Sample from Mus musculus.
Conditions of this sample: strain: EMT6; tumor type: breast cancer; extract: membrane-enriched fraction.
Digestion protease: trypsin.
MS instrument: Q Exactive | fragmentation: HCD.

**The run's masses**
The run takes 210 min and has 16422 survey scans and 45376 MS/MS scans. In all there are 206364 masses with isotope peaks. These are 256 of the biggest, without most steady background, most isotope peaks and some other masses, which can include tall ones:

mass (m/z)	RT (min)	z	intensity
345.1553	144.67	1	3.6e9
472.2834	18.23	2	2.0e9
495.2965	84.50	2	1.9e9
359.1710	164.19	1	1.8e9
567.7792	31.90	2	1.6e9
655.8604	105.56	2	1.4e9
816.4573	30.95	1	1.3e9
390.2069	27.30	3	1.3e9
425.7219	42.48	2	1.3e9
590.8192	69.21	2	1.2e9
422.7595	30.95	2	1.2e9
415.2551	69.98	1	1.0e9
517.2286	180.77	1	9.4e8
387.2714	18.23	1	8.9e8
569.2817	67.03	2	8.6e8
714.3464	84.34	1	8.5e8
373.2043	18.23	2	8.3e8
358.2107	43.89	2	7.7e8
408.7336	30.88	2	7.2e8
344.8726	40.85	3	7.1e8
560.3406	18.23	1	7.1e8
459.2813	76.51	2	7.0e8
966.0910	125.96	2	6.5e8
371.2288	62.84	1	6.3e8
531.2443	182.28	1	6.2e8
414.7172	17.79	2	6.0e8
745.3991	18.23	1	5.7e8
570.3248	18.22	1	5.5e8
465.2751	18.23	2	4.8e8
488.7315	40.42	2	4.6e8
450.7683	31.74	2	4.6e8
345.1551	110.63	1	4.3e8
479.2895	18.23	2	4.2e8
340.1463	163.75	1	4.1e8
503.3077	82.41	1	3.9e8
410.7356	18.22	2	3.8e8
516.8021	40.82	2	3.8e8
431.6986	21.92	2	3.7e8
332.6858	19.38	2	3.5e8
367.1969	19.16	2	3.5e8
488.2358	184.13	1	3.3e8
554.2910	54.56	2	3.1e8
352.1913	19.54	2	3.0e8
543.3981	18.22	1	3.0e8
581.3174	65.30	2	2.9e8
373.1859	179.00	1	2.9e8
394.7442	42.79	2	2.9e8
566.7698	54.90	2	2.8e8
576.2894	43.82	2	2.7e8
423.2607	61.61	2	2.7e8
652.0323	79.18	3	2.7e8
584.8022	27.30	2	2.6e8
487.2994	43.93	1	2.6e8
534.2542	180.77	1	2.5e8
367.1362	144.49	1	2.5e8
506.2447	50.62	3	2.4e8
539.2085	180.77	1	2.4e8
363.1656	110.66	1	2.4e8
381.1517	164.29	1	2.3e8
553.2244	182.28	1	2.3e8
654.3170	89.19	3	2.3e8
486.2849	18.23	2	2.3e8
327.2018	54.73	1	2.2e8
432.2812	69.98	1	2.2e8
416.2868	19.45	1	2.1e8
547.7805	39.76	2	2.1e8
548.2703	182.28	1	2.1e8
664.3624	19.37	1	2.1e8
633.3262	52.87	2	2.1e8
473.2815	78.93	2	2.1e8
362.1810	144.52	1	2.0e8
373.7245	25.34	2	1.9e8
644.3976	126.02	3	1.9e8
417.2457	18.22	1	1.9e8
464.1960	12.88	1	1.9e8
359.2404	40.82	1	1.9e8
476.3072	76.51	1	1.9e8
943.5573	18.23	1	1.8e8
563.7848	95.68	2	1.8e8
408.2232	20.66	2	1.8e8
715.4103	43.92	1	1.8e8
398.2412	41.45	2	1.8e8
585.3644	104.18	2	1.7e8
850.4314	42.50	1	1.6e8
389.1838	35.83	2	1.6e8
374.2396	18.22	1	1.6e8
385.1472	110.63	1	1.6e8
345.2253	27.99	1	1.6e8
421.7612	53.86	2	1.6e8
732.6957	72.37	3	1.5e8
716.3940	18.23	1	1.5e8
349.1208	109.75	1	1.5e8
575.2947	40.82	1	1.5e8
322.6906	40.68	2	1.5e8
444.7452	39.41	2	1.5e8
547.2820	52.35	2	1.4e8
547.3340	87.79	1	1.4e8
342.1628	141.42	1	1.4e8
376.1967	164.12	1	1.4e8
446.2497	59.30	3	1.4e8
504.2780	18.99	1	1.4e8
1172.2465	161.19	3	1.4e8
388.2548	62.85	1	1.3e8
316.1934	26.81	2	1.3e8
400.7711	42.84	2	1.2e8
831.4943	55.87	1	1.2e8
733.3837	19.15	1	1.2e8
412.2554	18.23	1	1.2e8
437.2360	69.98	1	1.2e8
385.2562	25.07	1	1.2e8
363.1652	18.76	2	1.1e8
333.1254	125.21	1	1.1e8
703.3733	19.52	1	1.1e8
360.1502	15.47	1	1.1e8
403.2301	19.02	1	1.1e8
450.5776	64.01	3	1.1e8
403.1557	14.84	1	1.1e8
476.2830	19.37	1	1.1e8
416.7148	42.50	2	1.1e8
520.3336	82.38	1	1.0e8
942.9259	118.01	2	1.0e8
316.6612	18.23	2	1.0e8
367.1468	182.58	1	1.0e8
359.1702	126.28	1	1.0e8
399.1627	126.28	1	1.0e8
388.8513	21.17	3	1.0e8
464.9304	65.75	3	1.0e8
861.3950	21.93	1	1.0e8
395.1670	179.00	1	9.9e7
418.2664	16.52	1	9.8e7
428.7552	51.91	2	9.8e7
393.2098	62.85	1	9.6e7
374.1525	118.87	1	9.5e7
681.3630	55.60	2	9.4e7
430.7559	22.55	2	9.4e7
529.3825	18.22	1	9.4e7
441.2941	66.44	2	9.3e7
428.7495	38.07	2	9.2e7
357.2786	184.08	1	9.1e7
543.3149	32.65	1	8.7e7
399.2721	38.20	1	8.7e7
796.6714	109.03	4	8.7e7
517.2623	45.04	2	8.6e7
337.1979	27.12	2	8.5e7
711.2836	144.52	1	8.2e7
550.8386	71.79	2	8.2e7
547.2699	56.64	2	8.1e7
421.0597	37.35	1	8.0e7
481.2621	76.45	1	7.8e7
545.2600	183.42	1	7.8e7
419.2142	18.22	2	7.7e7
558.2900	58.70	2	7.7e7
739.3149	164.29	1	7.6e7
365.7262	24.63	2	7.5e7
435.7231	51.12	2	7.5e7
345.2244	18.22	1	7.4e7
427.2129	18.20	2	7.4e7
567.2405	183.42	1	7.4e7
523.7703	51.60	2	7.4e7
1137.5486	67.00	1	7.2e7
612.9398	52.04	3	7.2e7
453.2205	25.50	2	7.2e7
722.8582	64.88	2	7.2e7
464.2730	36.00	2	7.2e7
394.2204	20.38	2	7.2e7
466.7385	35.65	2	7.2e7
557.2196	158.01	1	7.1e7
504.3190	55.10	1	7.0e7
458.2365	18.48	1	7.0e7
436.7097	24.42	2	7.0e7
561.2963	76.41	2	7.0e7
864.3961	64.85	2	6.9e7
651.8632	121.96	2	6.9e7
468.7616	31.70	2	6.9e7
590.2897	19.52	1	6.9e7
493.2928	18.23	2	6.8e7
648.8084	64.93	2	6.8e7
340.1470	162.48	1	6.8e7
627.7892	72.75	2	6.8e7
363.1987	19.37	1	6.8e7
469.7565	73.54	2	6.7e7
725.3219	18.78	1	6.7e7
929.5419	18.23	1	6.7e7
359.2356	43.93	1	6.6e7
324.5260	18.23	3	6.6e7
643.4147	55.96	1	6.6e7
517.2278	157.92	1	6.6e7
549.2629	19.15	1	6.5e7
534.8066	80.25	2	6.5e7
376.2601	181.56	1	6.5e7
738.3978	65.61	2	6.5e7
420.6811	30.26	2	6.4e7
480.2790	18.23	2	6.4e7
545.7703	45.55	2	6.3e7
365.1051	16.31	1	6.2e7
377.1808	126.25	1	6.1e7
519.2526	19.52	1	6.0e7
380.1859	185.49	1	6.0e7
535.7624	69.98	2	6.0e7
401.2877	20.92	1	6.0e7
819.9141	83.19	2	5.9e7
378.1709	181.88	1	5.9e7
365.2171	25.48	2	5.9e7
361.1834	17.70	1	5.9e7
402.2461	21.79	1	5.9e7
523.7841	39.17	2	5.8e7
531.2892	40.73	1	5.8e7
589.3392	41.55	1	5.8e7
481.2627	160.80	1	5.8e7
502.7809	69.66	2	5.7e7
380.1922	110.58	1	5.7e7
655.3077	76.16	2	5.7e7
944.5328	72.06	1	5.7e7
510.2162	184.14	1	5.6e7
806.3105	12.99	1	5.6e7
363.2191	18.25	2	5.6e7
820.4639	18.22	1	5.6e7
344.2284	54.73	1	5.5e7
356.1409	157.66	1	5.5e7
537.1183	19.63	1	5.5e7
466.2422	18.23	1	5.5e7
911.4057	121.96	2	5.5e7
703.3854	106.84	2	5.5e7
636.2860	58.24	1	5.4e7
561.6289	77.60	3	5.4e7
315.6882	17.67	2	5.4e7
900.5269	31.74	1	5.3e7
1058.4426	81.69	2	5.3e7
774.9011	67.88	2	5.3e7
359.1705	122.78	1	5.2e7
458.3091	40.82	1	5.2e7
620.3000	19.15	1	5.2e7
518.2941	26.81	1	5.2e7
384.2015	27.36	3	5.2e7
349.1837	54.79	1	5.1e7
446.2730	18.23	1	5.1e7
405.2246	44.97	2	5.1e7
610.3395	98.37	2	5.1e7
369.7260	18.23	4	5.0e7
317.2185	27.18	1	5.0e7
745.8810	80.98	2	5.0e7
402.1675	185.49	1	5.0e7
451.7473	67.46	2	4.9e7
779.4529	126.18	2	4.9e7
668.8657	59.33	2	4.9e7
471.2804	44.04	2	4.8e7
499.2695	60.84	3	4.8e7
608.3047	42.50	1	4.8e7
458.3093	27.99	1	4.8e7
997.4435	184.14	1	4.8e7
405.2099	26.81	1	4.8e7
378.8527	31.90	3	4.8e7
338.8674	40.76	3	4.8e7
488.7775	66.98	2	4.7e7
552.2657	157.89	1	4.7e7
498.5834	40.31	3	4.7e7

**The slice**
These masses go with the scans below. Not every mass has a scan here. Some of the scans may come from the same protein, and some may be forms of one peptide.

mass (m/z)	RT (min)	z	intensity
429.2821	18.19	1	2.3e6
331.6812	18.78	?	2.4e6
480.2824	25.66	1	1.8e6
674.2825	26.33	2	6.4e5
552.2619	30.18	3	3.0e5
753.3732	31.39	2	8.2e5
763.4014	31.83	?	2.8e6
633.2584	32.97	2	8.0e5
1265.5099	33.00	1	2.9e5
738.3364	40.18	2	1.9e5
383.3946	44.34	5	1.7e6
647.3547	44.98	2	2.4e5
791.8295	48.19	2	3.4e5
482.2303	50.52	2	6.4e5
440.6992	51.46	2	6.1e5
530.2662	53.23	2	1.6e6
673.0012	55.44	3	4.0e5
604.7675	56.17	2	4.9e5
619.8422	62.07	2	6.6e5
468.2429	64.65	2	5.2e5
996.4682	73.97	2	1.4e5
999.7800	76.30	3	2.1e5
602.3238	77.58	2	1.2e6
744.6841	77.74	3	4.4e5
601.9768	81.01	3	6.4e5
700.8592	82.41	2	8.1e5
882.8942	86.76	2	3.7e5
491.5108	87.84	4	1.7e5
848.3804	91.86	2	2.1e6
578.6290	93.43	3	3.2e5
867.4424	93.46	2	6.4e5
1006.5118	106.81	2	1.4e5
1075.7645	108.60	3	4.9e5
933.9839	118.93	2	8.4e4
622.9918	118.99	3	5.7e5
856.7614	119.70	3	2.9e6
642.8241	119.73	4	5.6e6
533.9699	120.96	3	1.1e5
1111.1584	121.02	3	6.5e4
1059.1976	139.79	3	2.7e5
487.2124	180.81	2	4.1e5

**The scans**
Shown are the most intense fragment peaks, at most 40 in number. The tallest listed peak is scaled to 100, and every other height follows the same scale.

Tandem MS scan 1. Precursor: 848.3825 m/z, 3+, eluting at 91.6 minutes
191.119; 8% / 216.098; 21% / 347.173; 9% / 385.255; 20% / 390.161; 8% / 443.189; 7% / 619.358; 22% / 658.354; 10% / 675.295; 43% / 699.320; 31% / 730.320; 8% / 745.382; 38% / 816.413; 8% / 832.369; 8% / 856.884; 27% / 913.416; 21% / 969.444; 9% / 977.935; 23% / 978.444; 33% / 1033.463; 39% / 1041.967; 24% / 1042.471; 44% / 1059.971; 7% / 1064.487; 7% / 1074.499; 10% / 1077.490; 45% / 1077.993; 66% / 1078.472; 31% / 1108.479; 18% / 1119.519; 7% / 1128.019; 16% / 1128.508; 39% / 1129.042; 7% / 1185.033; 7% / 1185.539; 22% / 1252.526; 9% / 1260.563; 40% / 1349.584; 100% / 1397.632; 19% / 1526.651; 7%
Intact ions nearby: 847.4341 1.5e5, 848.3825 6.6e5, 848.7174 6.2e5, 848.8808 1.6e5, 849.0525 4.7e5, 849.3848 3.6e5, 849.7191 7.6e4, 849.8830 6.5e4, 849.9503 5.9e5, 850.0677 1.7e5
Fragment annotation: 385.26 y3 +PLR, 658.35 y6 +SGE, 745.38 y7 +S, 816.41 y8 +A, 1074.50 y10 +EE, 1260.56 y12 +GE, 1397.63 y13 +H, 699.32 y13++, 1526.65 y14 +E, 856.88 y15++ +W, 913.42 y16++ +I, 977.94 y17++ +E, 1041.97 y18++ +Q, 1077.49 y19++ +A, 1128.02 y20++ +T, 390.16 b4, 1185.03 b22++, 1185.54 y11-H2O, 969.44 y17-NH3++, 1033.46 y18-NH3++, 1119.52 y20-NH3++, 443.19 b5-H2O, 1128.51 b10-H2O, 216.10 internal-NT, 978.44 y17++ isotope, 1042.47 y18++ isotope, 1077.99 y19++ isotope
Match: SSNTAQEIWEHGEEEASSGEPLR
ID confidence: high
Protein: Apolipoprotein B receptor (Apobr, Q8VBT6)
Apparently also in the isolation window: FAQPGSFEYEYAMR/2 at m/z 848.38, with 347.17 b3, 832.37 y6, 1108.48 y8, 1252.53 y10, 1349.58 y11

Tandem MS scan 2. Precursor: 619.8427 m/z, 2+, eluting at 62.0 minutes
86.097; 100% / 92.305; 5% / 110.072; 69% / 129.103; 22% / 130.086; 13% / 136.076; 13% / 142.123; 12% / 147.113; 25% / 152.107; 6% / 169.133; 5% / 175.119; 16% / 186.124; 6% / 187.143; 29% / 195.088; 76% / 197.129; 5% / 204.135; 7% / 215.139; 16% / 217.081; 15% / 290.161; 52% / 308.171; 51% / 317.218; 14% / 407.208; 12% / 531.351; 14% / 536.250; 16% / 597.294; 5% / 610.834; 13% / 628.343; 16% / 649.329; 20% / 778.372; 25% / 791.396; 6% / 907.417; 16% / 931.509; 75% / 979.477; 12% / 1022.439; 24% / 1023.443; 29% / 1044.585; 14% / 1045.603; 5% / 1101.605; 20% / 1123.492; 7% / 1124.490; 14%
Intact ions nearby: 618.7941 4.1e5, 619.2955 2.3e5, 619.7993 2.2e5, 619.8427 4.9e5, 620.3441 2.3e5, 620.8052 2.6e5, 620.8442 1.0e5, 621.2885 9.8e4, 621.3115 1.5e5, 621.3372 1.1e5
Fragment annotation: 147.11 y1 +K, 317.22 y3 +GL, 531.35 y5 +TL, 931.51 y9, 1044.59 y10 +L, 1101.61 y11 +G, 195.09 b2 +HG, 308.17 b3 +L, 979.48 b10, 129.10 y1-H2O, 130.09 y1-NH3, 290.16 b3-H2O, 610.83 p-H2O++, 187.14 internal-TL-CO, 197.13 internal-TL-H2O, 215.14 internal-TL, 217.08 internal-TD, 86.10 imm. L/I, 110.07 imm. H
Match: HGLPSTDTLGLK
ID confidence: high
Protein: Solute carrier family 12 member 4 (Slc12a4, Q9JIS8)

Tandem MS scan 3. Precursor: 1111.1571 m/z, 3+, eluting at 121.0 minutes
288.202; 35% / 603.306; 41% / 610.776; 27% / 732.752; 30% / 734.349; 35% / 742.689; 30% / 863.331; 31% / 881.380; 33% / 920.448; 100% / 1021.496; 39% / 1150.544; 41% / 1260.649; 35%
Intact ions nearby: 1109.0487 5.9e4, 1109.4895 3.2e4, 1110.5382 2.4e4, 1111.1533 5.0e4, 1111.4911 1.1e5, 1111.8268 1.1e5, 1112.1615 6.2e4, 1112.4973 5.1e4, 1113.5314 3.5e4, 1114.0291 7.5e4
Fragment annotation: 288.20 y2 +IR, 603.31 y5 +AED, 734.35 y6 +M, 920.45 y8 +SV, 1021.50 y9 +T, 1150.54 y10 +E
Match: VSGYDIQEIDGTEEGEQAEMETSVMAEDIR
ID confidence: low
Protein: Apolipoprotein B receptor (Apobr, Q8VBT6), if the peptide is right

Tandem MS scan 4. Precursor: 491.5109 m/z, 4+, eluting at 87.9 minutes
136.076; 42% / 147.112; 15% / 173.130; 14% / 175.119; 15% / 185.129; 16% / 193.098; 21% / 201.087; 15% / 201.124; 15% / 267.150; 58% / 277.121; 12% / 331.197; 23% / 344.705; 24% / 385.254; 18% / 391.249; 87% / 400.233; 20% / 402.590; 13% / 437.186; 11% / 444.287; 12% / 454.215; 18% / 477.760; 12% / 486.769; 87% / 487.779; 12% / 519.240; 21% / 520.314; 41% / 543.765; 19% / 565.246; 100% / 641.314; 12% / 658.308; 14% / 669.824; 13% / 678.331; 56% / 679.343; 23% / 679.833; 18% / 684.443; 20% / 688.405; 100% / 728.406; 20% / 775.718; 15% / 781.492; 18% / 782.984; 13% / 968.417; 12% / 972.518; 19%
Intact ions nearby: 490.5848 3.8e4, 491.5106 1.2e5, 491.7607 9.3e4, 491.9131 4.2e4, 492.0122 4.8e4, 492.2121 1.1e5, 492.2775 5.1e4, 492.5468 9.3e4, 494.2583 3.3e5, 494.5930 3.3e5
Fragment annotation: 147.11 y1 +K, 331.20 y3 +PS, 728.41 y6 +FHL, 972.52 y8 +PF, 486.77 y8++, 437.19 b4, 565.25 b5 +Q, 678.33 b6 +L, 477.76 y8-H2O++
Match: NHQGQLIAEPFFHLPSK
ID confidence: high
Protein: Protein polybromo-1 (Pbrm1, Q8BSQ9)

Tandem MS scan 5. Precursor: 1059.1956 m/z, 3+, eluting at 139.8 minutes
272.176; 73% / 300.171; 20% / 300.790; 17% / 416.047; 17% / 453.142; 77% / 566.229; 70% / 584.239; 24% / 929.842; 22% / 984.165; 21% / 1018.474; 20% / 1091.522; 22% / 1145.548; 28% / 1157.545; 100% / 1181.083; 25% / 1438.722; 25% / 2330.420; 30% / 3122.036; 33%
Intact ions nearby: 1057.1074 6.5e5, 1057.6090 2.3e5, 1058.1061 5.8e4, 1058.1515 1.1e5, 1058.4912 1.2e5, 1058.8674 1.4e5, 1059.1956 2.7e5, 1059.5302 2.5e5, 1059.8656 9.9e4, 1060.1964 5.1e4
Fragment annotation: nothing assigned
Match: no reliable match

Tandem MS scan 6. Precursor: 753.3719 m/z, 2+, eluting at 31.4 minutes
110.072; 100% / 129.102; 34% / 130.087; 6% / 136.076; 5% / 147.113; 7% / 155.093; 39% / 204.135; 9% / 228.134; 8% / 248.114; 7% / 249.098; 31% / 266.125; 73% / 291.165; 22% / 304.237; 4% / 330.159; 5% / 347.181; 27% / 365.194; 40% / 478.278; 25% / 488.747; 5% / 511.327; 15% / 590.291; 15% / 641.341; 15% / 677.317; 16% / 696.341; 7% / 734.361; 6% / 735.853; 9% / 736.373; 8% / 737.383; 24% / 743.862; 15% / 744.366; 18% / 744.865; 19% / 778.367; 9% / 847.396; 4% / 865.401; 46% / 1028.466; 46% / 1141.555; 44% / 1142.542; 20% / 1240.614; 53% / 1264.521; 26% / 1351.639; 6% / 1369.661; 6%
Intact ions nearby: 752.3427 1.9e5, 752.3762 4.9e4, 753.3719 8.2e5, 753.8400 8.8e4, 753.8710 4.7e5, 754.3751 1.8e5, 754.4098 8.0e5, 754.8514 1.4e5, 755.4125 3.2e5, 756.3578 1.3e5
Fragment annotation: 478.28 y4, 1240.61 y11, 266.13 b2 +QH, 1028.47 b9, 248.11 b2-H2O, 249.10 b2-NH3, 744.37 p-H2O++, 744.87 p-NH3++, 110.07 imm. H
Match: QHTLIGC[+57.0215]MSFGVR
ID confidence: medium
Other contenders: HQVMKENFSVMR (very low)
Protein: Isoform 3 of Regulator of G-protein signaling 3 (Rgs3, Q9DC04-5) (or a close relative), if the peptide is right

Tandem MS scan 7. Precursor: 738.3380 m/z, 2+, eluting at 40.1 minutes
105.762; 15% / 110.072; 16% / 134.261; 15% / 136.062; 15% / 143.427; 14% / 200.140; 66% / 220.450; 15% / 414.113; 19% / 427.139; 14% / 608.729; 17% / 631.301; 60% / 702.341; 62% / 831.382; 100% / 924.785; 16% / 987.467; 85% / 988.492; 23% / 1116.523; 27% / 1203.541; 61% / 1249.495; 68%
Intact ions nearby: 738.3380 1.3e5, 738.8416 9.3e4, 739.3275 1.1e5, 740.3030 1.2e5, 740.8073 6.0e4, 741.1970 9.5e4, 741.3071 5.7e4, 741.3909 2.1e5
Fragment annotation: 631.30 y5, 702.34 y6 +A, 831.38 y7 +E, 987.47 y9 +GV, 1116.52 y10 +E, 1203.54 y11 +S
Match: SGQSEGVEAPEETR
ID confidence: fairly high
Protein: Apolipoprotein B receptor (Apobr, Q8VBT6)

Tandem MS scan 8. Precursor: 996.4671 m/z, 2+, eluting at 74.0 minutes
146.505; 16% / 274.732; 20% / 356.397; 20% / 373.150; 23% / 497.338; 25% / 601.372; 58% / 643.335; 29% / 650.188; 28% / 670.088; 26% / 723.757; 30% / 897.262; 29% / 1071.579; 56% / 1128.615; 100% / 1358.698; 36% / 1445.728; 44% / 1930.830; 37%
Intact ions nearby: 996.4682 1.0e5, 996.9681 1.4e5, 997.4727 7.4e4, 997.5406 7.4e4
Fragment annotation: 601.37 y5, 1071.58 y10, 1128.62 y11 +G, 1358.70 y13 +TE, 1445.73 y14 +S
Match: EDSGSASTEGPGQSTPMLLK
ID confidence: fairly high
Protein: Chromatin assembly factor 1 subunit A (Chaf1a, Q9QWF0)

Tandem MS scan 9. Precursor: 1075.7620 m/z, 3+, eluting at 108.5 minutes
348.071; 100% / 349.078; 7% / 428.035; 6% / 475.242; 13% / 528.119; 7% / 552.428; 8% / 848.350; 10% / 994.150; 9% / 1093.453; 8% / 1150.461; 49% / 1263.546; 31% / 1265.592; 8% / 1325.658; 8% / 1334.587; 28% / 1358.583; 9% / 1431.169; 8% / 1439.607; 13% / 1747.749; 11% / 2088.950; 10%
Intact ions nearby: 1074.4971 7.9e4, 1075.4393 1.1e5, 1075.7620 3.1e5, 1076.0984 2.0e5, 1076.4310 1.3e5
Fragment annotation: nothing assigned
Match: unknown

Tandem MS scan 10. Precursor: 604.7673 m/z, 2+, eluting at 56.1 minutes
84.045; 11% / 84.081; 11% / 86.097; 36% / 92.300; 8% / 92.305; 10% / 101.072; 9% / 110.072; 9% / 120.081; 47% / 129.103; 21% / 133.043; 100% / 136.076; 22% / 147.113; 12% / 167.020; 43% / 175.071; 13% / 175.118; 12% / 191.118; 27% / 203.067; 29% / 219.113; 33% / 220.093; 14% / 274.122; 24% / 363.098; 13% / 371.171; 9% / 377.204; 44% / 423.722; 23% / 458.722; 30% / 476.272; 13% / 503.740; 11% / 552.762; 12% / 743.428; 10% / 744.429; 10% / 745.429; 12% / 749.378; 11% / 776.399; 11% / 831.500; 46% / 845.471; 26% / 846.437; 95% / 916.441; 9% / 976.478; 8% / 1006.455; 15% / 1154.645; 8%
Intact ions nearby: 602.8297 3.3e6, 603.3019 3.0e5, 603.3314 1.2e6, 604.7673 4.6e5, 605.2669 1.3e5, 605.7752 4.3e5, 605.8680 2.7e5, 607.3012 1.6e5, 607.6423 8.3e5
Fragment annotation: 147.11 y1 +K, 377.20 y3 +TE, 476.27 y4 +V, 749.38 y6 +SW, 846.44 y7 +P, 423.72 y7++, 503.74 y8++ +C[+57.0215], 203.07 b2 +SD, 363.10 b3 +C[+57.0215], 129.10 y1-H2O, 175.07 a2, 371.17 internal-PSW, 84.05 imm. E-H2O, 84.08 imm. K-NH3, 133.04 imm. C(cam)
Match: SDC[+57.0215]PSWVTEK
ID confidence: high
Protein: SR-related CTD-associated factor 11 (Scaf11, E9PZM7)

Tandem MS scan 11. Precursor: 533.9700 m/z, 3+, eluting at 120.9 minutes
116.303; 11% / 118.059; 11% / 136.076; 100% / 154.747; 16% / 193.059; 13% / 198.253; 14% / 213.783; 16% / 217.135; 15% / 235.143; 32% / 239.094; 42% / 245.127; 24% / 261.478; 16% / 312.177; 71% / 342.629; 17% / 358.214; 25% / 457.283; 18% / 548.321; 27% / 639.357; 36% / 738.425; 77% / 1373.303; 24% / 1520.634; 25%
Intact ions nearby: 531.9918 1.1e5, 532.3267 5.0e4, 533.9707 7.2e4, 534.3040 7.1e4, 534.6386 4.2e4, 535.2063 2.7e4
Fragment annotation: 312.18 y2 +HR, 639.36 y5 +VLD, 738.43 y6 +V, 548.32 y9++ +PFI, 245.13 b2-H2O, 235.14 a2, 358.21 internal-LPF, 457.28 internal-PFIV, 136.08 imm. Y
Match: VYELPFIVVLDHR
ID confidence: fairly high
Protein: Diacylglycerol lipase-beta (Daglb, Q91WC9)

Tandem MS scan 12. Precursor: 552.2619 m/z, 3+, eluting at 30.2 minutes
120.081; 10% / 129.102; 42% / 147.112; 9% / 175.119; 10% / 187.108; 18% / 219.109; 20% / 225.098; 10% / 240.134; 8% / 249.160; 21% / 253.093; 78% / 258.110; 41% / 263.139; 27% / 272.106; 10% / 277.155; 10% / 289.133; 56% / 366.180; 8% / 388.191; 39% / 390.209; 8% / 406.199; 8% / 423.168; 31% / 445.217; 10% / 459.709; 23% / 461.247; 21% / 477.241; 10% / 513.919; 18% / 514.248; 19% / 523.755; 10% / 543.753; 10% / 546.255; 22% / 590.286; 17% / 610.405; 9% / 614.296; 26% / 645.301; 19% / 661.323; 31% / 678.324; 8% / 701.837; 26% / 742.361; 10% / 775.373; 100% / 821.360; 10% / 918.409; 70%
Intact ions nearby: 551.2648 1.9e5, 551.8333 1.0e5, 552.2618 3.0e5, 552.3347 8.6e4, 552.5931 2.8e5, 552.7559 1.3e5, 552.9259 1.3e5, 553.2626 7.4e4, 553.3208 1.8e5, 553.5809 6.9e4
Fragment annotation: 175.12 y1 +R, 390.21 y4 +GSA, 461.25 y5 +A, 590.29 y6 +E, 661.32 y7 +A, 821.36 y8 +C[+57.0215], 918.41 y9 +P, 459.71 y9++, 523.76 y10++ +K, 645.30 y12++ +NE, 701.84 y13++ +L, 513.92 y14+++ +H, 253.09 b2 +DH, 366.18 b3 +L, 225.10 a2, 546.26 p-H2O+++, 258.11 internal-EAG, 514.25 y14+++ isotope
Match: DHLNEKPC[+57.0215]AEAGSAR
ID confidence: high
Protein: Transmembrane protein 41B (Tmem41b, Q8K1A5)

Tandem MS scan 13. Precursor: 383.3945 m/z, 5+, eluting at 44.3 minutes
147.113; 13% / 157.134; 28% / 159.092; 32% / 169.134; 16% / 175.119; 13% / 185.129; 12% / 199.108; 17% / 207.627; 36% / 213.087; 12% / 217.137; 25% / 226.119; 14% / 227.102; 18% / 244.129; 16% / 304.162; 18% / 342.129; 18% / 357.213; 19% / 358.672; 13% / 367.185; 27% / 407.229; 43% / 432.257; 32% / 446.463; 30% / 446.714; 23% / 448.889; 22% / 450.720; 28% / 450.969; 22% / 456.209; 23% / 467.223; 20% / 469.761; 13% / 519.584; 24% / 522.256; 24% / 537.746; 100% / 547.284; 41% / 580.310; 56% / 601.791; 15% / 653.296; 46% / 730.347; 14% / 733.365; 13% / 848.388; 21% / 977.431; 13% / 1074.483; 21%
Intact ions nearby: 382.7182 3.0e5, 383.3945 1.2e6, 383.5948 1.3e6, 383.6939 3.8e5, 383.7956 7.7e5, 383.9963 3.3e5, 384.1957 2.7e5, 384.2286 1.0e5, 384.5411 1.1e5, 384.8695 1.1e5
Fragment annotation: nothing assigned
Match: no peptide assigned

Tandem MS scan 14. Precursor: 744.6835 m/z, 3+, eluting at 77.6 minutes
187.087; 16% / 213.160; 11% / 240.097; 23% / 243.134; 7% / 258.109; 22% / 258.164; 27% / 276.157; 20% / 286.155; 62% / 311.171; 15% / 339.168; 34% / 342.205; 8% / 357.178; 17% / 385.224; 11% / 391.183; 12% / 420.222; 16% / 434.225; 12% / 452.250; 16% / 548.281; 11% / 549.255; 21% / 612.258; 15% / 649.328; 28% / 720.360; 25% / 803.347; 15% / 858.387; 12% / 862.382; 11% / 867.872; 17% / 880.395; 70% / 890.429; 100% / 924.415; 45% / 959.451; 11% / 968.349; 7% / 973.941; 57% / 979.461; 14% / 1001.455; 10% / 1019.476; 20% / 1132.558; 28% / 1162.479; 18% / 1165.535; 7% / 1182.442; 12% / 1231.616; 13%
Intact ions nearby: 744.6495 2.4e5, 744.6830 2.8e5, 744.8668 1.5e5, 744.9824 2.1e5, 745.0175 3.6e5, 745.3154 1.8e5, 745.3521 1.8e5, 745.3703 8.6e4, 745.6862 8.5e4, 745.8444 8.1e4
Fragment annotation: 276.16 y2 +EK, 391.18 y3 +D, 862.38 y7, 1162.48 y10 +GDQ, 803.35 y14++, 867.87 y15++ +E, 924.42 y16++ +L, 973.94 y17++ +V, 286.16 b2 +VW, 385.22 b3 +V, 187.09 y3-H2O++, 258.16 a2, 342.21 internal-VLE
Match: VWVLEEADKGDQQDEVDEK
ID confidence: fairly high
Protein: Apolipoprotein B receptor (Apobr, Q8VBT6)

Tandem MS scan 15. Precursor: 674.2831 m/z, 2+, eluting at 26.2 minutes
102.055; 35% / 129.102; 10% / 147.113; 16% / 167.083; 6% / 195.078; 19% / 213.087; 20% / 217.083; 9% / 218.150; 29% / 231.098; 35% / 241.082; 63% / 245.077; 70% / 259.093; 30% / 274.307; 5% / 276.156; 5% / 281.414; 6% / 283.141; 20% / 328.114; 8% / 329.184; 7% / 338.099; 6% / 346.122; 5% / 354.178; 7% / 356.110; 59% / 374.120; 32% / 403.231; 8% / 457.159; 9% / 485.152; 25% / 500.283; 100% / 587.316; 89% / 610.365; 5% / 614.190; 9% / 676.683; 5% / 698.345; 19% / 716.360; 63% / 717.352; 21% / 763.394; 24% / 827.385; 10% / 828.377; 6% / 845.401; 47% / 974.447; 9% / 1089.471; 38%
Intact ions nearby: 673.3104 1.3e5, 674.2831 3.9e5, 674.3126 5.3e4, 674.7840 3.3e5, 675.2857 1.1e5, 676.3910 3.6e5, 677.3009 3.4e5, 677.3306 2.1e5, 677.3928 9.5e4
Fragment annotation: 147.11 y1 +K, 218.15 y2 +A, 403.23 y4 +GQ, 500.28 y5 +P, 587.32 y6 +S, 716.36 y7 +E, 845.40 y8 +E, 974.45 y9 +E, 1089.47 y10 +D, 259.09 b2 +EE, 374.12 b3 +D, 129.10 y1-H2O, 329.18 y3-NH3, 698.35 y7-H2O, 827.39 y8-H2O, 828.38 y8-NH3, 241.08 b2-H2O, 356.11 b3-H2O, 485.15 b4-H2O, 614.19 b5-H2O, 102.06 a1, 231.10 a2, 346.12 a3, 217.08 internal-ES, 245.08 internal-ED, 283.14 internal-PGQ, 354.18 internal-PGQA
Match: EEDEEESPGQAK
ID confidence: high
Protein: Calreticulin (Calr, P14211)

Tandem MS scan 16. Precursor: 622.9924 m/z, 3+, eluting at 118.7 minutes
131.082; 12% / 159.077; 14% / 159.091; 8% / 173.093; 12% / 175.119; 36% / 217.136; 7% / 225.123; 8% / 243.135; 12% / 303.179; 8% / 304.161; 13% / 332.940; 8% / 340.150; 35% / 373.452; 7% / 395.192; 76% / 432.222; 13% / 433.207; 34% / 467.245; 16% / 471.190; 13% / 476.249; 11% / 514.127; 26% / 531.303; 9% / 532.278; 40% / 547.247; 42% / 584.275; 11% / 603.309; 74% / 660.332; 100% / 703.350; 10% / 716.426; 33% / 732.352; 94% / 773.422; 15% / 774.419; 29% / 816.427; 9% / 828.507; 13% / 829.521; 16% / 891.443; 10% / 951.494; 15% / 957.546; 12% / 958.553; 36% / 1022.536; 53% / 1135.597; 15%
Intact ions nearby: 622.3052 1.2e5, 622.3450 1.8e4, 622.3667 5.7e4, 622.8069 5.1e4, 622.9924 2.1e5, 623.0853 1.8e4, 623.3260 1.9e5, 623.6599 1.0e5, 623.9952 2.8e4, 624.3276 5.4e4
Fragment annotation: 175.12 y1 +R, 304.16 y2 +E, 433.21 y3 +E, 532.28 y4 +V, 603.31 y5 +A, 732.35 y6 +E, 159.08 b2 +SA, 951.49 b9, 476.25 b9++, 1022.54 b10 +A, 1135.60 b11 +L, 467.25 b9-H2O++, 131.08 a2, 225.12 internal-LE-H2O, 243.14 internal-LE
Match: SASINHLLDALEAVEER
ID confidence: high
Protein: Tumor necrosis factor receptor superfamily member 10B (Tnfrsf10b, Q9QZM4)

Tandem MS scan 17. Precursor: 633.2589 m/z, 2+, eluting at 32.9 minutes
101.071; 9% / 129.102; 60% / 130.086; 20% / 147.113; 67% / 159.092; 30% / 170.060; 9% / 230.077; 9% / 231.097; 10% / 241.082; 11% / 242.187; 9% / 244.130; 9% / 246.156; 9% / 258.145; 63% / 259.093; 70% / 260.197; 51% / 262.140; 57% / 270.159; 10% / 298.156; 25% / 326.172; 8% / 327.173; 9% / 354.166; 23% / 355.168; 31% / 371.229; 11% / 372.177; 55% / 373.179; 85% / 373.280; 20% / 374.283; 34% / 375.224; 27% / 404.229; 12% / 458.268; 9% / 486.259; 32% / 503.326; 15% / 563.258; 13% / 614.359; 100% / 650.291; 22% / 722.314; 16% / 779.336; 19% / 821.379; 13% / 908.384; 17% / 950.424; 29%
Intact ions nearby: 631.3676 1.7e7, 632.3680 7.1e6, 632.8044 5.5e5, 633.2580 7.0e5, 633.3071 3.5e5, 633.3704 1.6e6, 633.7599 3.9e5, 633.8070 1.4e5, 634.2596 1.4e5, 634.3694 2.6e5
Fragment annotation: 246.16 y2 +AR, 563.26 y5 +GME, 650.29 y6 +S, 779.34 y7 +E, 908.38 y8 +E, 230.08 b2 +DN, 101.07 imm. Q
Match: DNQEESGMEAR
ID confidence: fairly high
Protein: CAAX prenyl protease 1 homolog (Zmpste24, Q80W54)

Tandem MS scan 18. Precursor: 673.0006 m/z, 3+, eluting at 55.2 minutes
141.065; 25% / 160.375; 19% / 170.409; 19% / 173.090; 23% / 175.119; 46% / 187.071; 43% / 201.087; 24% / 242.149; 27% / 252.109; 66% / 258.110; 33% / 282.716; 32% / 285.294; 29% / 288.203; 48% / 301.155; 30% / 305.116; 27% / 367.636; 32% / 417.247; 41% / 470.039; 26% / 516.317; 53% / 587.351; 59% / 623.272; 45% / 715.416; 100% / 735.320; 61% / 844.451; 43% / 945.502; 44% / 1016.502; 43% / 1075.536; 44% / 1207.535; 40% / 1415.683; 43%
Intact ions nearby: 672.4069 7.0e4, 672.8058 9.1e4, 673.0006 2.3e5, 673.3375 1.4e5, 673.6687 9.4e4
Fragment annotation: 175.12 y1 +R, 288.20 y2 +I, 417.25 y3 +E, 516.32 y4 +V, 587.35 y5 +A, 715.42 y6 +Q, 844.45 y7 +E, 945.50 y8 +T, 187.07 b2 +AD, 258.11 b3 +A, 173.09 internal-TA, 201.09 internal-AE
Match: ADAEAGKEQTATEQAVEIR
ID confidence: high
Protein: Apolipoprotein B receptor (Apobr, Q8VBT6)

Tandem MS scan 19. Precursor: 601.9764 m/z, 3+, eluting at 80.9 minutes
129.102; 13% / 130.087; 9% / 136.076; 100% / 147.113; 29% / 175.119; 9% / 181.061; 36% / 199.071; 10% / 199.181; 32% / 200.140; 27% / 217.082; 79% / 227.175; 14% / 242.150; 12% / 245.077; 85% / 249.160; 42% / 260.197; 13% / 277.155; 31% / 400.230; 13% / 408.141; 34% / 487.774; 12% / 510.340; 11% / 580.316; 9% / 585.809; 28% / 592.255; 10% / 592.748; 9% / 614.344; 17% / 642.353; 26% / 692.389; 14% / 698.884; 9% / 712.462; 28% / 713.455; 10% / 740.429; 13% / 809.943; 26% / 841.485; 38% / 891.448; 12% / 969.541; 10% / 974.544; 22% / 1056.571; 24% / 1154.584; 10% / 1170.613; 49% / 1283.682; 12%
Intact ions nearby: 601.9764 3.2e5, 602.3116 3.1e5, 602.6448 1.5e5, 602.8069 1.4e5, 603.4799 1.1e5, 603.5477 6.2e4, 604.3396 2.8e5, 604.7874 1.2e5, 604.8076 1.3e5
Fragment annotation: 147.11 y1 +K, 260.20 y2 +I, 510.34 y4 +HI, 740.43 y6 +TE, 841.49 y7 +T, 969.54 y8 +Q, 1056.57 y9 +S, 1170.61 y10 +N, 585.81 y10++, 1283.68 y11 +I, 642.35 y11++, 245.08 b2 +DE, 408.14 b3 +Y, 129.10 y1-H2O, 130.09 y1-NH3, 217.08 a2, 199.18 internal-LI-CO, 227.18 internal-LI, 249.16 internal-YL-CO, 277.16 internal-YL, 136.08 imm. Y
Match: DEYLINSQTTEHIIK
ID confidence: high
Protein: Isoleucine--tRNA ligase, mitochondrial (Iars2, Q8BIJ6)

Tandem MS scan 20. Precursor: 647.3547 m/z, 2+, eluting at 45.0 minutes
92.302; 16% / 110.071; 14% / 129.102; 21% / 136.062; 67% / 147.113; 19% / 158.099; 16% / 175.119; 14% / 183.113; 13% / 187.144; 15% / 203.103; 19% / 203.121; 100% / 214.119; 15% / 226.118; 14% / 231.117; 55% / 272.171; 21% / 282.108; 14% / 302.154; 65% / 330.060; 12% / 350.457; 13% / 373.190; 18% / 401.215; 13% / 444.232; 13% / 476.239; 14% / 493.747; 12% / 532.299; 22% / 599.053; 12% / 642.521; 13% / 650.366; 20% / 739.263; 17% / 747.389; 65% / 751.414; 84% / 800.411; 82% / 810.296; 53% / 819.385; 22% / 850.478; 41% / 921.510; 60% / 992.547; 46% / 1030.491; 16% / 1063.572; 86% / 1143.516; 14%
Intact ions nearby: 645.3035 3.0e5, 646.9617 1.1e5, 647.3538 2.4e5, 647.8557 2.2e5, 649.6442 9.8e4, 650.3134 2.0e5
Fragment annotation: 175.12 y1 +R, 272.17 y2 +P, 650.37 y5 +YSK, 751.41 y6 +T, 850.48 y7 +V, 921.51 y8 +A, 992.55 y9 +A, 1063.57 y10 +A, 532.30 y10++, 231.12 b2 +MV, 302.15 b3 +A, 373.19 b4 +A, 444.23 b5 +A, 203.12 a2, 214.12 internal-AAA
Match: MVAAAVTYSKPR
ID confidence: high
Protein: ATP synthase F(0) complex subunit g, mitochondrial (Atp5mg, Q9CPQ8)

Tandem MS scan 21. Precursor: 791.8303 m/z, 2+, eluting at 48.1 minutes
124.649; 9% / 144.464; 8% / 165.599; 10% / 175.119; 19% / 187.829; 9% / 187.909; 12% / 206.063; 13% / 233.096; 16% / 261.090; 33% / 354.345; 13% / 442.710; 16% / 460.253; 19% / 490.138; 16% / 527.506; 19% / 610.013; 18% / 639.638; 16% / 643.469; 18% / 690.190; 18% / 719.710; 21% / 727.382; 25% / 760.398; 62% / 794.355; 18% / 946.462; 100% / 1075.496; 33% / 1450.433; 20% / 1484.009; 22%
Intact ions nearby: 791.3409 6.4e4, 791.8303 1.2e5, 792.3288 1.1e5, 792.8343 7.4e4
Fragment annotation: 175.12 y1 +R, 460.25 y4 +GLD, 760.40 y7 +TAQ, 946.46 y9 +GE, 1075.50 y10 +E, 261.09 b2 +ME, 490.14 b4-H2O, 233.10 a2
Match: MESC[+57.0215]EGETAQGLDR
ID confidence: fairly high
Protein: SR-related CTD-associated factor 11 (Scaf11, E9PZM7)

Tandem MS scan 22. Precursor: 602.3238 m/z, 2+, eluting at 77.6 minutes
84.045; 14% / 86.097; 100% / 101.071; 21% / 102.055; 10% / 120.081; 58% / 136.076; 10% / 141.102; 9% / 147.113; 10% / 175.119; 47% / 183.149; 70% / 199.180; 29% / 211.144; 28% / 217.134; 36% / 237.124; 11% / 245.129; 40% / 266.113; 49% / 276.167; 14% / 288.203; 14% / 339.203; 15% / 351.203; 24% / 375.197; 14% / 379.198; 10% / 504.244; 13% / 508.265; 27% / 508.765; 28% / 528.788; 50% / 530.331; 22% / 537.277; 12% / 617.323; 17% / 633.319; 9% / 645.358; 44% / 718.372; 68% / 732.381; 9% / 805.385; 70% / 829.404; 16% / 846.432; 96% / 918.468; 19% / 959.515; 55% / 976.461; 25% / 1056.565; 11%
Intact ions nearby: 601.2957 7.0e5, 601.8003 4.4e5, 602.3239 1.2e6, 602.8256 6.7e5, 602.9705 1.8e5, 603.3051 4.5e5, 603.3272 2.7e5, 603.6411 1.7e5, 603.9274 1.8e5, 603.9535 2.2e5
Fragment annotation: 175.12 y1 +R, 375.20 y3 +AE, 504.24 y4 +E, 617.32 y5 +L, 718.37 y6 +T, 846.43 y7 +Q, 959.52 y8 +I, 1056.57 y9 +P, 528.79 y9++, 245.13 b2 +FP, 829.40 y7-NH3, 217.13 a2, 183.15 internal-PI-CO, 211.14 internal-PI, 339.20 internal-PIQ, 84.05 imm. E-H2O, 86.10 imm. L/I, 101.07 imm. Q, 102.06 imm. E, 120.08 imm. F
Match: FPIQTLEAER
ID confidence: high
Protein: Apolipoprotein B receptor (Apobr, Q8VBT6)

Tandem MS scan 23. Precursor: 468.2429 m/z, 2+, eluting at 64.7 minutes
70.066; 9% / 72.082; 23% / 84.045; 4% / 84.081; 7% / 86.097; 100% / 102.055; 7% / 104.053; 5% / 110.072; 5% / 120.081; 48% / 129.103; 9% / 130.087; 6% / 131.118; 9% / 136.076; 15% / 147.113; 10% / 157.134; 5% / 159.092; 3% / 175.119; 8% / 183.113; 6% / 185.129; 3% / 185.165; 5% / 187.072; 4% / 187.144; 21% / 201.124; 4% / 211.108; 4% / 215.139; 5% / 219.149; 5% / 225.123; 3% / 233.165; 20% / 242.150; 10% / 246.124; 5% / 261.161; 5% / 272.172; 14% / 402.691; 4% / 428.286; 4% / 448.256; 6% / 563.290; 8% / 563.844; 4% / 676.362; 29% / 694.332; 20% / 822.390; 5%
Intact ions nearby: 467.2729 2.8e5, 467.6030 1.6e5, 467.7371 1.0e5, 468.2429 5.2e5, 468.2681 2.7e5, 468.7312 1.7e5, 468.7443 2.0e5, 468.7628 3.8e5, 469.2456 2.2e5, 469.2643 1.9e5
Fragment annotation: 175.12 y1 +R, 563.29 y4 +TWT, 694.33 y5 +M, 822.39 y6 +Q, 242.15 b2 +IQ, 402.69 y6-H2O++, 225.12 b2-NH3, 84.05 imm. Q-NH3, 86.10 imm. L/I, 104.05 imm. M, 159.09 imm. W
Match: IQMTWTR
ID confidence: high
Protein: Solute carrier family 12 member 4 (Slc12a4, Q9JIS8)

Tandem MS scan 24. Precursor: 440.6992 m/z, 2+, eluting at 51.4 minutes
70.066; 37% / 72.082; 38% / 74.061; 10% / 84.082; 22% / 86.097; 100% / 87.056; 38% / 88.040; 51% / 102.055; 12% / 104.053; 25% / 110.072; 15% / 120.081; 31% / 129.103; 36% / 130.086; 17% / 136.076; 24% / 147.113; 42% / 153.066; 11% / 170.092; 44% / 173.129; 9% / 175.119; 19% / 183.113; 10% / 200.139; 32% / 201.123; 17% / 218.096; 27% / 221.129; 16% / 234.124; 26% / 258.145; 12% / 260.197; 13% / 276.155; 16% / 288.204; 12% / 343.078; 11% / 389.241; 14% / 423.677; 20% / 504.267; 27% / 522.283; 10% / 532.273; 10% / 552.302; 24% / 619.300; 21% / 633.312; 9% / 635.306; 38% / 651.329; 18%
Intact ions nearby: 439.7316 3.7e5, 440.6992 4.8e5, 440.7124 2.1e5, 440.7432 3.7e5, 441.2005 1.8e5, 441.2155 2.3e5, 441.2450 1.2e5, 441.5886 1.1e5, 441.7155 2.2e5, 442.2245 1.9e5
Fragment annotation: 147.11 y1 +K, 276.16 y2 +E, 389.24 y3 +I, 504.27 y4 +D, 635.31 y5 +M, 129.10 y1-H2O, 130.09 y1-NH3, 258.15 y2-H2O, 87.06 a1, 218.10 a2, 84.08 imm. K-NH3, 86.10 imm. L/I, 88.04 imm. D, 102.06 imm. E, 104.05 imm. M
Match: NMMDIEK
ID confidence: high
Protein: Solute carrier family 12 member 4 (Slc12a4, Q9JIS8)

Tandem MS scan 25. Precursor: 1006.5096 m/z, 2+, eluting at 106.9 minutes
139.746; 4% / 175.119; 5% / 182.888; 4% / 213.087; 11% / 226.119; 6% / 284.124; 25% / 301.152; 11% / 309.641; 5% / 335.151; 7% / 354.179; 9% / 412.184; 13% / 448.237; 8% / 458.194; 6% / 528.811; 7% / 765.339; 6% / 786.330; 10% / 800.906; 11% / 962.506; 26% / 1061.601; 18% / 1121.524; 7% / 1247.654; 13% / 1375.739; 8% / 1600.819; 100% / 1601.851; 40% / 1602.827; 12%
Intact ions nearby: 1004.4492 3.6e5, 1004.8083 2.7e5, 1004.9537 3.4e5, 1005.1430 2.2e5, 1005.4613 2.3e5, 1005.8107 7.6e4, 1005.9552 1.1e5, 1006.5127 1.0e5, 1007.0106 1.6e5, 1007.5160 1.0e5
Fragment annotation: 175.12 y1 +R, 335.15 y2 +C[+57.0215], 448.24 y3 +L, 962.51 y8, 1247.65 y10 +WV, 1375.74 y11 +Q, 1600.82 y13 +PQ, 800.91 y13++, 213.09 b2 +DP, 284.12 b3 +A, 412.18 b4 +Q, 765.34 b7 +PQQ, 226.12 internal-QP, 354.18 internal-QPQ
Match: DPAQPQQWVSSQVLLC[+57.0215]R
ID confidence: high
Protein: Transmembrane protein 201 (Tmem201, A2A8U2)

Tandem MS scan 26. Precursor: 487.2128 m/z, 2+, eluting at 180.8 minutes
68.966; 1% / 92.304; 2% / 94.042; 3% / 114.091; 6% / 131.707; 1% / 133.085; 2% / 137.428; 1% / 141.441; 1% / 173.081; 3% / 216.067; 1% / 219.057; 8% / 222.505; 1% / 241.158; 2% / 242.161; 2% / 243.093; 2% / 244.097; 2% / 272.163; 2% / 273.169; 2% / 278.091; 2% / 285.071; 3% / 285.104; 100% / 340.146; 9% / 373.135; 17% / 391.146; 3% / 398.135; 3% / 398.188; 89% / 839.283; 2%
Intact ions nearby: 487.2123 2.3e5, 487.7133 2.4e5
Fragment annotation: 285.10 b2 +HM[+15.9949], 391.15 b7-H2O++
Match: HM[+15.9949]SESPNR
ID confidence: low
Protein: Peptidyl-prolyl cis-trans isomerase G (Ppig, A2AR02), if the peptide is right

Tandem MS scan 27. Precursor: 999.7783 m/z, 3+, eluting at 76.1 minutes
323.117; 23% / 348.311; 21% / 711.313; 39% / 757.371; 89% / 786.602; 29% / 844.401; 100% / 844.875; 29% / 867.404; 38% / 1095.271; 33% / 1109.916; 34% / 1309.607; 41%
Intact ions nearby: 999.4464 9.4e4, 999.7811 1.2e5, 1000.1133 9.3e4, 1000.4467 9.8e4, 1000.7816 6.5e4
Fragment annotation: 757.37 y7, 844.40 y8 +S
Match: SPVSNYSEC[+57.0215]DAPGNSNSSVSISPPAESEK at M+1
ID confidence: low
Protein: SR-related CTD-associated factor 11 (Scaf11, E9PZM7), if the peptide is right

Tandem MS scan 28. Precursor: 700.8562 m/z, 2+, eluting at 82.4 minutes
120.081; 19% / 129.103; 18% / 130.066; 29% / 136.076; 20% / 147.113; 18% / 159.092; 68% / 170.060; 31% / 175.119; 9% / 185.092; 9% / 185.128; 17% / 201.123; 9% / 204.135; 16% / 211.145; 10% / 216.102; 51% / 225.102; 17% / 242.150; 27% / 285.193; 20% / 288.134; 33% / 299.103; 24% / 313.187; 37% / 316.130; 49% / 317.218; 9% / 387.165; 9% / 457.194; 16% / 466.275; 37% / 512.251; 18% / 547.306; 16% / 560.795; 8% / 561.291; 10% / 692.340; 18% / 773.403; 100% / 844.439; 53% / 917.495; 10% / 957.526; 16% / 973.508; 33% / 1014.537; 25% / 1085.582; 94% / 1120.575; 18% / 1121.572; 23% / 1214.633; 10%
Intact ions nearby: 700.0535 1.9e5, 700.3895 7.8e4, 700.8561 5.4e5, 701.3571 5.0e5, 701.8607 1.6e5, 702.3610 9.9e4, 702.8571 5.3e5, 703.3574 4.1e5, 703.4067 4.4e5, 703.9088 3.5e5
Fragment annotation: 147.11 y1 +K, 204.14 y2 +G, 317.22 y3 +L, 547.31 y5 +TE, 773.40 y7 +PE, 844.44 y8 +A, 957.53 y9 +L, 1014.54 y10 +G, 1085.58 y11 +A, 1214.63 y12 +E, 316.13 b2 +WE, 387.17 b3 +A, 129.10 y1-H2O, 288.13 a2, 692.34 p-NH3++, 185.13 internal-LA, 242.15 internal-AGL, 313.19 internal-AGLA, 457.19 internal-PETE, 159.09 imm. W
Match: WEAGLAPETELGK
ID confidence: high
Protein: Apolipoprotein B receptor (Apobr, Q8VBT6)

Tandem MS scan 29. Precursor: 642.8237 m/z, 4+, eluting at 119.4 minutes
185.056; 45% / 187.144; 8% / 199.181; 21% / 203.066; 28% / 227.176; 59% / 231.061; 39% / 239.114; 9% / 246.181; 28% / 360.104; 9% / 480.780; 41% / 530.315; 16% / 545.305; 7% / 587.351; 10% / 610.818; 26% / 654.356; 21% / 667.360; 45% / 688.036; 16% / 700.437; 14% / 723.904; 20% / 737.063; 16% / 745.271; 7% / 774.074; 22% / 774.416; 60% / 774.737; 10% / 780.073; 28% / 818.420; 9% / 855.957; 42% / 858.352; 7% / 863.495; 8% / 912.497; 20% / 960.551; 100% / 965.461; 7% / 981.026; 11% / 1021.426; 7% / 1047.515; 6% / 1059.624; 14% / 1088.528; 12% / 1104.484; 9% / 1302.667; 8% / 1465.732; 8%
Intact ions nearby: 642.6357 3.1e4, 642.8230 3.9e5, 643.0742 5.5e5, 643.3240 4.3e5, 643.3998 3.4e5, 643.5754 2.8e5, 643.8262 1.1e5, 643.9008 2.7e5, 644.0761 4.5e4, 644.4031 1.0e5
Fragment annotation: 246.18 y2 +VK, 965.46 y8, 610.82 y10++ +VR, 667.36 y11++ +I, 723.90 y12++ +L, 855.96 y14++ +YT, 912.50 y15++ +L, 981.03 y16++ +H, 654.36 y16+++, 688.04 y17+++ +T, 737.06 y18+++ +F, 780.07 y19+++ +E, 818.42 y20+++ +D, 231.06 b2 +DD, 360.10 b3 +E, 1021.43 b8, 1088.53 b18-H2O++, 203.07 a2, 199.18 internal-LI-CO, 227.18 internal-LI, 239.11 internal-TH
Match: DDEFTHLYTLIVRPDNTYEVK
ID confidence: high
Protein: Calreticulin (Calr, P14211)

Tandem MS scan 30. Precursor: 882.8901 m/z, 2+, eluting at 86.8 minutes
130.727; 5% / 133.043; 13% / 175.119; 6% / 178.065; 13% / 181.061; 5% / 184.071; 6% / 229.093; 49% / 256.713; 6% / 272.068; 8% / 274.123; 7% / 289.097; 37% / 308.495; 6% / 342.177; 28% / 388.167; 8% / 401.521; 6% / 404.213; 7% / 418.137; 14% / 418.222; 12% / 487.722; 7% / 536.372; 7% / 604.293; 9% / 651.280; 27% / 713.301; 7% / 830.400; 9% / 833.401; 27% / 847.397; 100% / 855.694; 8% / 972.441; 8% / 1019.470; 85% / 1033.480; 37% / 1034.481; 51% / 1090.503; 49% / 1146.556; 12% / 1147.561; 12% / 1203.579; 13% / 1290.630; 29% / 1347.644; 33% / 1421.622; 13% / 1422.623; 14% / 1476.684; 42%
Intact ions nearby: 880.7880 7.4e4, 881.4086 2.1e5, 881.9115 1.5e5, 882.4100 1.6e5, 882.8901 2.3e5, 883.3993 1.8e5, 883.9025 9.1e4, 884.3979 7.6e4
Fragment annotation: 175.12 y1 +R, 418.22 y3 +GW, 604.29 y4 +W, 833.40 y6 +QT, 1019.47 y8 +GE, 1090.50 y9 +A, 1203.58 y10 +L, 1290.63 y11 +S, 1347.64 y12 +G, 1476.68 y13 +E, 289.10 b2 +C[+57.0215]Q, 418.14 b3 +E, 272.07 b2-NH3, 133.04 a1
Match: C[+57.0215]QEGSLAGEQTWGWR
ID confidence: high
Protein: Apolipoprotein B receptor (Apobr, Q8VBT6)
Apparently also in the isolation window: NNINC[+57.0215]LWPVSC[+57.0215]QEK/2 at m/z 881.41, with 229.09 b2, 342.18 b3, 404.21 y3, 651.28 y5, 847.40 y7, 1033.48 y8, 1146.56 y9

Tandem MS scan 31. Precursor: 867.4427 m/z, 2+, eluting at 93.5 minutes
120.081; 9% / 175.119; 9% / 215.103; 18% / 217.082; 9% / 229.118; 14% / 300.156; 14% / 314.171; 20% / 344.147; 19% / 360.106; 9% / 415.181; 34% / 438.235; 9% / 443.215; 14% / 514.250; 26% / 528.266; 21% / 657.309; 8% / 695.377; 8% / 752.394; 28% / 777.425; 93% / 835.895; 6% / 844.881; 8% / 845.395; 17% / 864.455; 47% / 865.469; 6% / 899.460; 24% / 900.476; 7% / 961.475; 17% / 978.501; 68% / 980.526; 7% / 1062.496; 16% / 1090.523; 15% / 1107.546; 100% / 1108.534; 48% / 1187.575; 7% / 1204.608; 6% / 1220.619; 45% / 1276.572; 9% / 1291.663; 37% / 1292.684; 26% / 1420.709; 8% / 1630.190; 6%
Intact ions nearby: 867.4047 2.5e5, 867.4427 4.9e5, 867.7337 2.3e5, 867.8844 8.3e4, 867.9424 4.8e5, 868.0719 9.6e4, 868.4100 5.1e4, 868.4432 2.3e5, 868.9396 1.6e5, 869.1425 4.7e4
Fragment annotation: 175.12 y1 +R, 777.43 y7, 864.46 y8 +S, 978.50 y9 +N, 1107.55 y10 +E, 1220.62 y11 +L, 1291.66 y12 +A, 1420.71 y13 +E, 215.10 b2 +VD, 314.17 b3 +V, 443.22 b4 +E, 514.25 b5 +A, 961.48 y9-NH3, 1090.52 y10-NH3, 229.12 internal-VE, 300.16 internal-VEA, 344.15 internal-DVE, 415.18 internal-DVEA
Match: VDVEALENSPGATYIR
ID confidence: high
Protein: Signal recognition particle subunit SRP72 (Srp72, F8VQC1)

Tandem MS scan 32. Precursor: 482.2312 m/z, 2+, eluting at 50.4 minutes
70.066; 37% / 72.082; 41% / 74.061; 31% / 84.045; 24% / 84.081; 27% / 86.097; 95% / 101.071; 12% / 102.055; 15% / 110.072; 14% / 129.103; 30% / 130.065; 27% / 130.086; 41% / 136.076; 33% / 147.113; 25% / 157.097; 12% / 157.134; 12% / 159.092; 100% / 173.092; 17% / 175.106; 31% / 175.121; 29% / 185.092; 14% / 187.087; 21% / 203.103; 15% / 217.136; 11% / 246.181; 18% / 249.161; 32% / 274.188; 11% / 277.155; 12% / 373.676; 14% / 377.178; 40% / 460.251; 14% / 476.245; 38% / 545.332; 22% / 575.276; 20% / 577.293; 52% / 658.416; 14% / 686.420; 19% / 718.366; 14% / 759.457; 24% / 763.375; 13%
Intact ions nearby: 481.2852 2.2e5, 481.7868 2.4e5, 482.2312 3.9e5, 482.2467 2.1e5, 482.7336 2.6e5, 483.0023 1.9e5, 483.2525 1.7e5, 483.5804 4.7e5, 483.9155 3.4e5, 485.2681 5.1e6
Fragment annotation: 175.12 y1 +R, 377.18 y3 +SD, 476.25 y4 +V, 577.29 y5 +T, 763.38 y6 +W, 373.68 y6-NH3++, 102.06 a1, 173.09 a2, 72.08 imm. V, 74.06 imm. T, 84.05 imm. E-H2O, 159.09 imm. W
Match: EAWTVSDR
ID confidence: fairly high
Protein: Apolipoprotein B receptor (Apobr, Q8VBT6)

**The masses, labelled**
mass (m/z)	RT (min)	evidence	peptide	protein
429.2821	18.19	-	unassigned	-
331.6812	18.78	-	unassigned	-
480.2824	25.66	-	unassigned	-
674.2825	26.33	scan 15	EEDEEESPGQAK	Calr
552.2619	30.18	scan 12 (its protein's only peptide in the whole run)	DHLNEKPC[+57.0215]AEAGSAR	Tmem41b (rests on one peptide)
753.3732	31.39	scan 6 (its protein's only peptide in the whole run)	QHTLIGC[+57.0215]MSFGVR (uncertain)	Rgs3 (or a close relative), if the peptide is right (rests on one peptide)
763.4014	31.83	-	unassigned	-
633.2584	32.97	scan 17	DNQEESGMEAR	Zmpste24
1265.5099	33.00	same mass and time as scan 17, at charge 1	DNQEESGMEAR	Zmpste24
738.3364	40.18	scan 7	SGQSEGVEAPEETR	Apobr
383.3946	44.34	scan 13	unassigned	-
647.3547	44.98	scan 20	MVAAAVTYSKPR	Atp5mg
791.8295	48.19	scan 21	MESC[+57.0215]EGETAQGLDR	Scaf11
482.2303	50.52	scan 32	EAWTVSDR	Apobr
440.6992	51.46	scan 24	NMMDIEK	Slc12a4
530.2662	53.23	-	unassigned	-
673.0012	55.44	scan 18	ADAEAGKEQTATEQAVEIR	Apobr
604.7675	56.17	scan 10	SDC[+57.0215]PSWVTEK	Scaf11
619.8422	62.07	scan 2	HGLPSTDTLGLK	Slc12a4
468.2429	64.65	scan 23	IQMTWTR	Slc12a4
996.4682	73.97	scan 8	EDSGSASTEGPGQSTPMLLK	Chaf1a
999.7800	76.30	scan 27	SPVSNYSEC[+57.0215]DAPGNSNSSVSISPPAESEK at M+1 (uncertain)	Scaf11, if the peptide is right
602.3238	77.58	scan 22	FPIQTLEAER	Apobr
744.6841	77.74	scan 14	VWVLEEADKGDQQDEVDEK	Apobr
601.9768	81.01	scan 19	DEYLINSQTTEHIIK	Iars2
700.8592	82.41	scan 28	WEAGLAPETELGK	Apobr
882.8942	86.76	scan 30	C[+57.0215]QEGSLAGEQTWGWR	Apobr
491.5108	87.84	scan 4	NHQGQLIAEPFFHLPSK	Pbrm1
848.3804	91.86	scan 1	SSNTAQEIWEHGEEEASSGEPLR	Apobr
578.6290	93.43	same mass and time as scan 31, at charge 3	VDVEALENSPGATYIR	Srp72
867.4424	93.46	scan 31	VDVEALENSPGATYIR	Srp72
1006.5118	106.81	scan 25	DPAQPQQWVSSQVLLC[+57.0215]R	Tmem201
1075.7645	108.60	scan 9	unassigned	-
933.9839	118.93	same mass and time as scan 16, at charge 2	SASINHLLDALEAVEER	Tnfrsf10b
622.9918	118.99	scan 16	SASINHLLDALEAVEER	Tnfrsf10b
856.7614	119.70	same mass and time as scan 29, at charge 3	DDEFTHLYTLIVRPDNTYEVK	Calr
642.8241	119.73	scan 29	DDEFTHLYTLIVRPDNTYEVK	Calr
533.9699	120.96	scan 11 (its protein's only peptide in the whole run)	VYELPFIVVLDHR	Daglb (rests on one peptide)
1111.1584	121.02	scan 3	VSGYDIQEIDGTEEGEQAEMETSVMAEDIR (uncertain)	Apobr, if the peptide is right
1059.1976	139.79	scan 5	unassigned	-
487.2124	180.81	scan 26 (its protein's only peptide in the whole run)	HM[+15.9949]SESPNR (uncertain)	Ppig, if the peptide is right (rests on one peptide)

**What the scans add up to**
- Scans 1, 7, 14, 18, 22, 28, 30 and 32: 8 peptides of Apolipoprotein B receptor (Apobr, Q8VBT6). These scans cover residues 69-82, 84-98, 143-165, 272-279, 307-325, 332-341, 525-543 and 654-666 of its 942 residues. Scan 3 may belong here too.
- Scans 2, 23 and 24: 3 peptides of Solute carrier family 12 member 4 (Slc12a4, Q9JIS8). These scans cover residues 394-405, 751-757 and 980-986 of its 1085 residues.
- Scans 10 and 21: 2 peptides of SR-related CTD-associated factor 11 (Scaf11, E9PZM7). These scans cover residues 612-625 and 1043-1052 of its 1456 residues. Scan 27 may belong here too.
- Scans 15 and 29: 2 peptides of Calreticulin (Calr, P14211). These scans cover residues 165-185 and 402-413 of its 416 residues.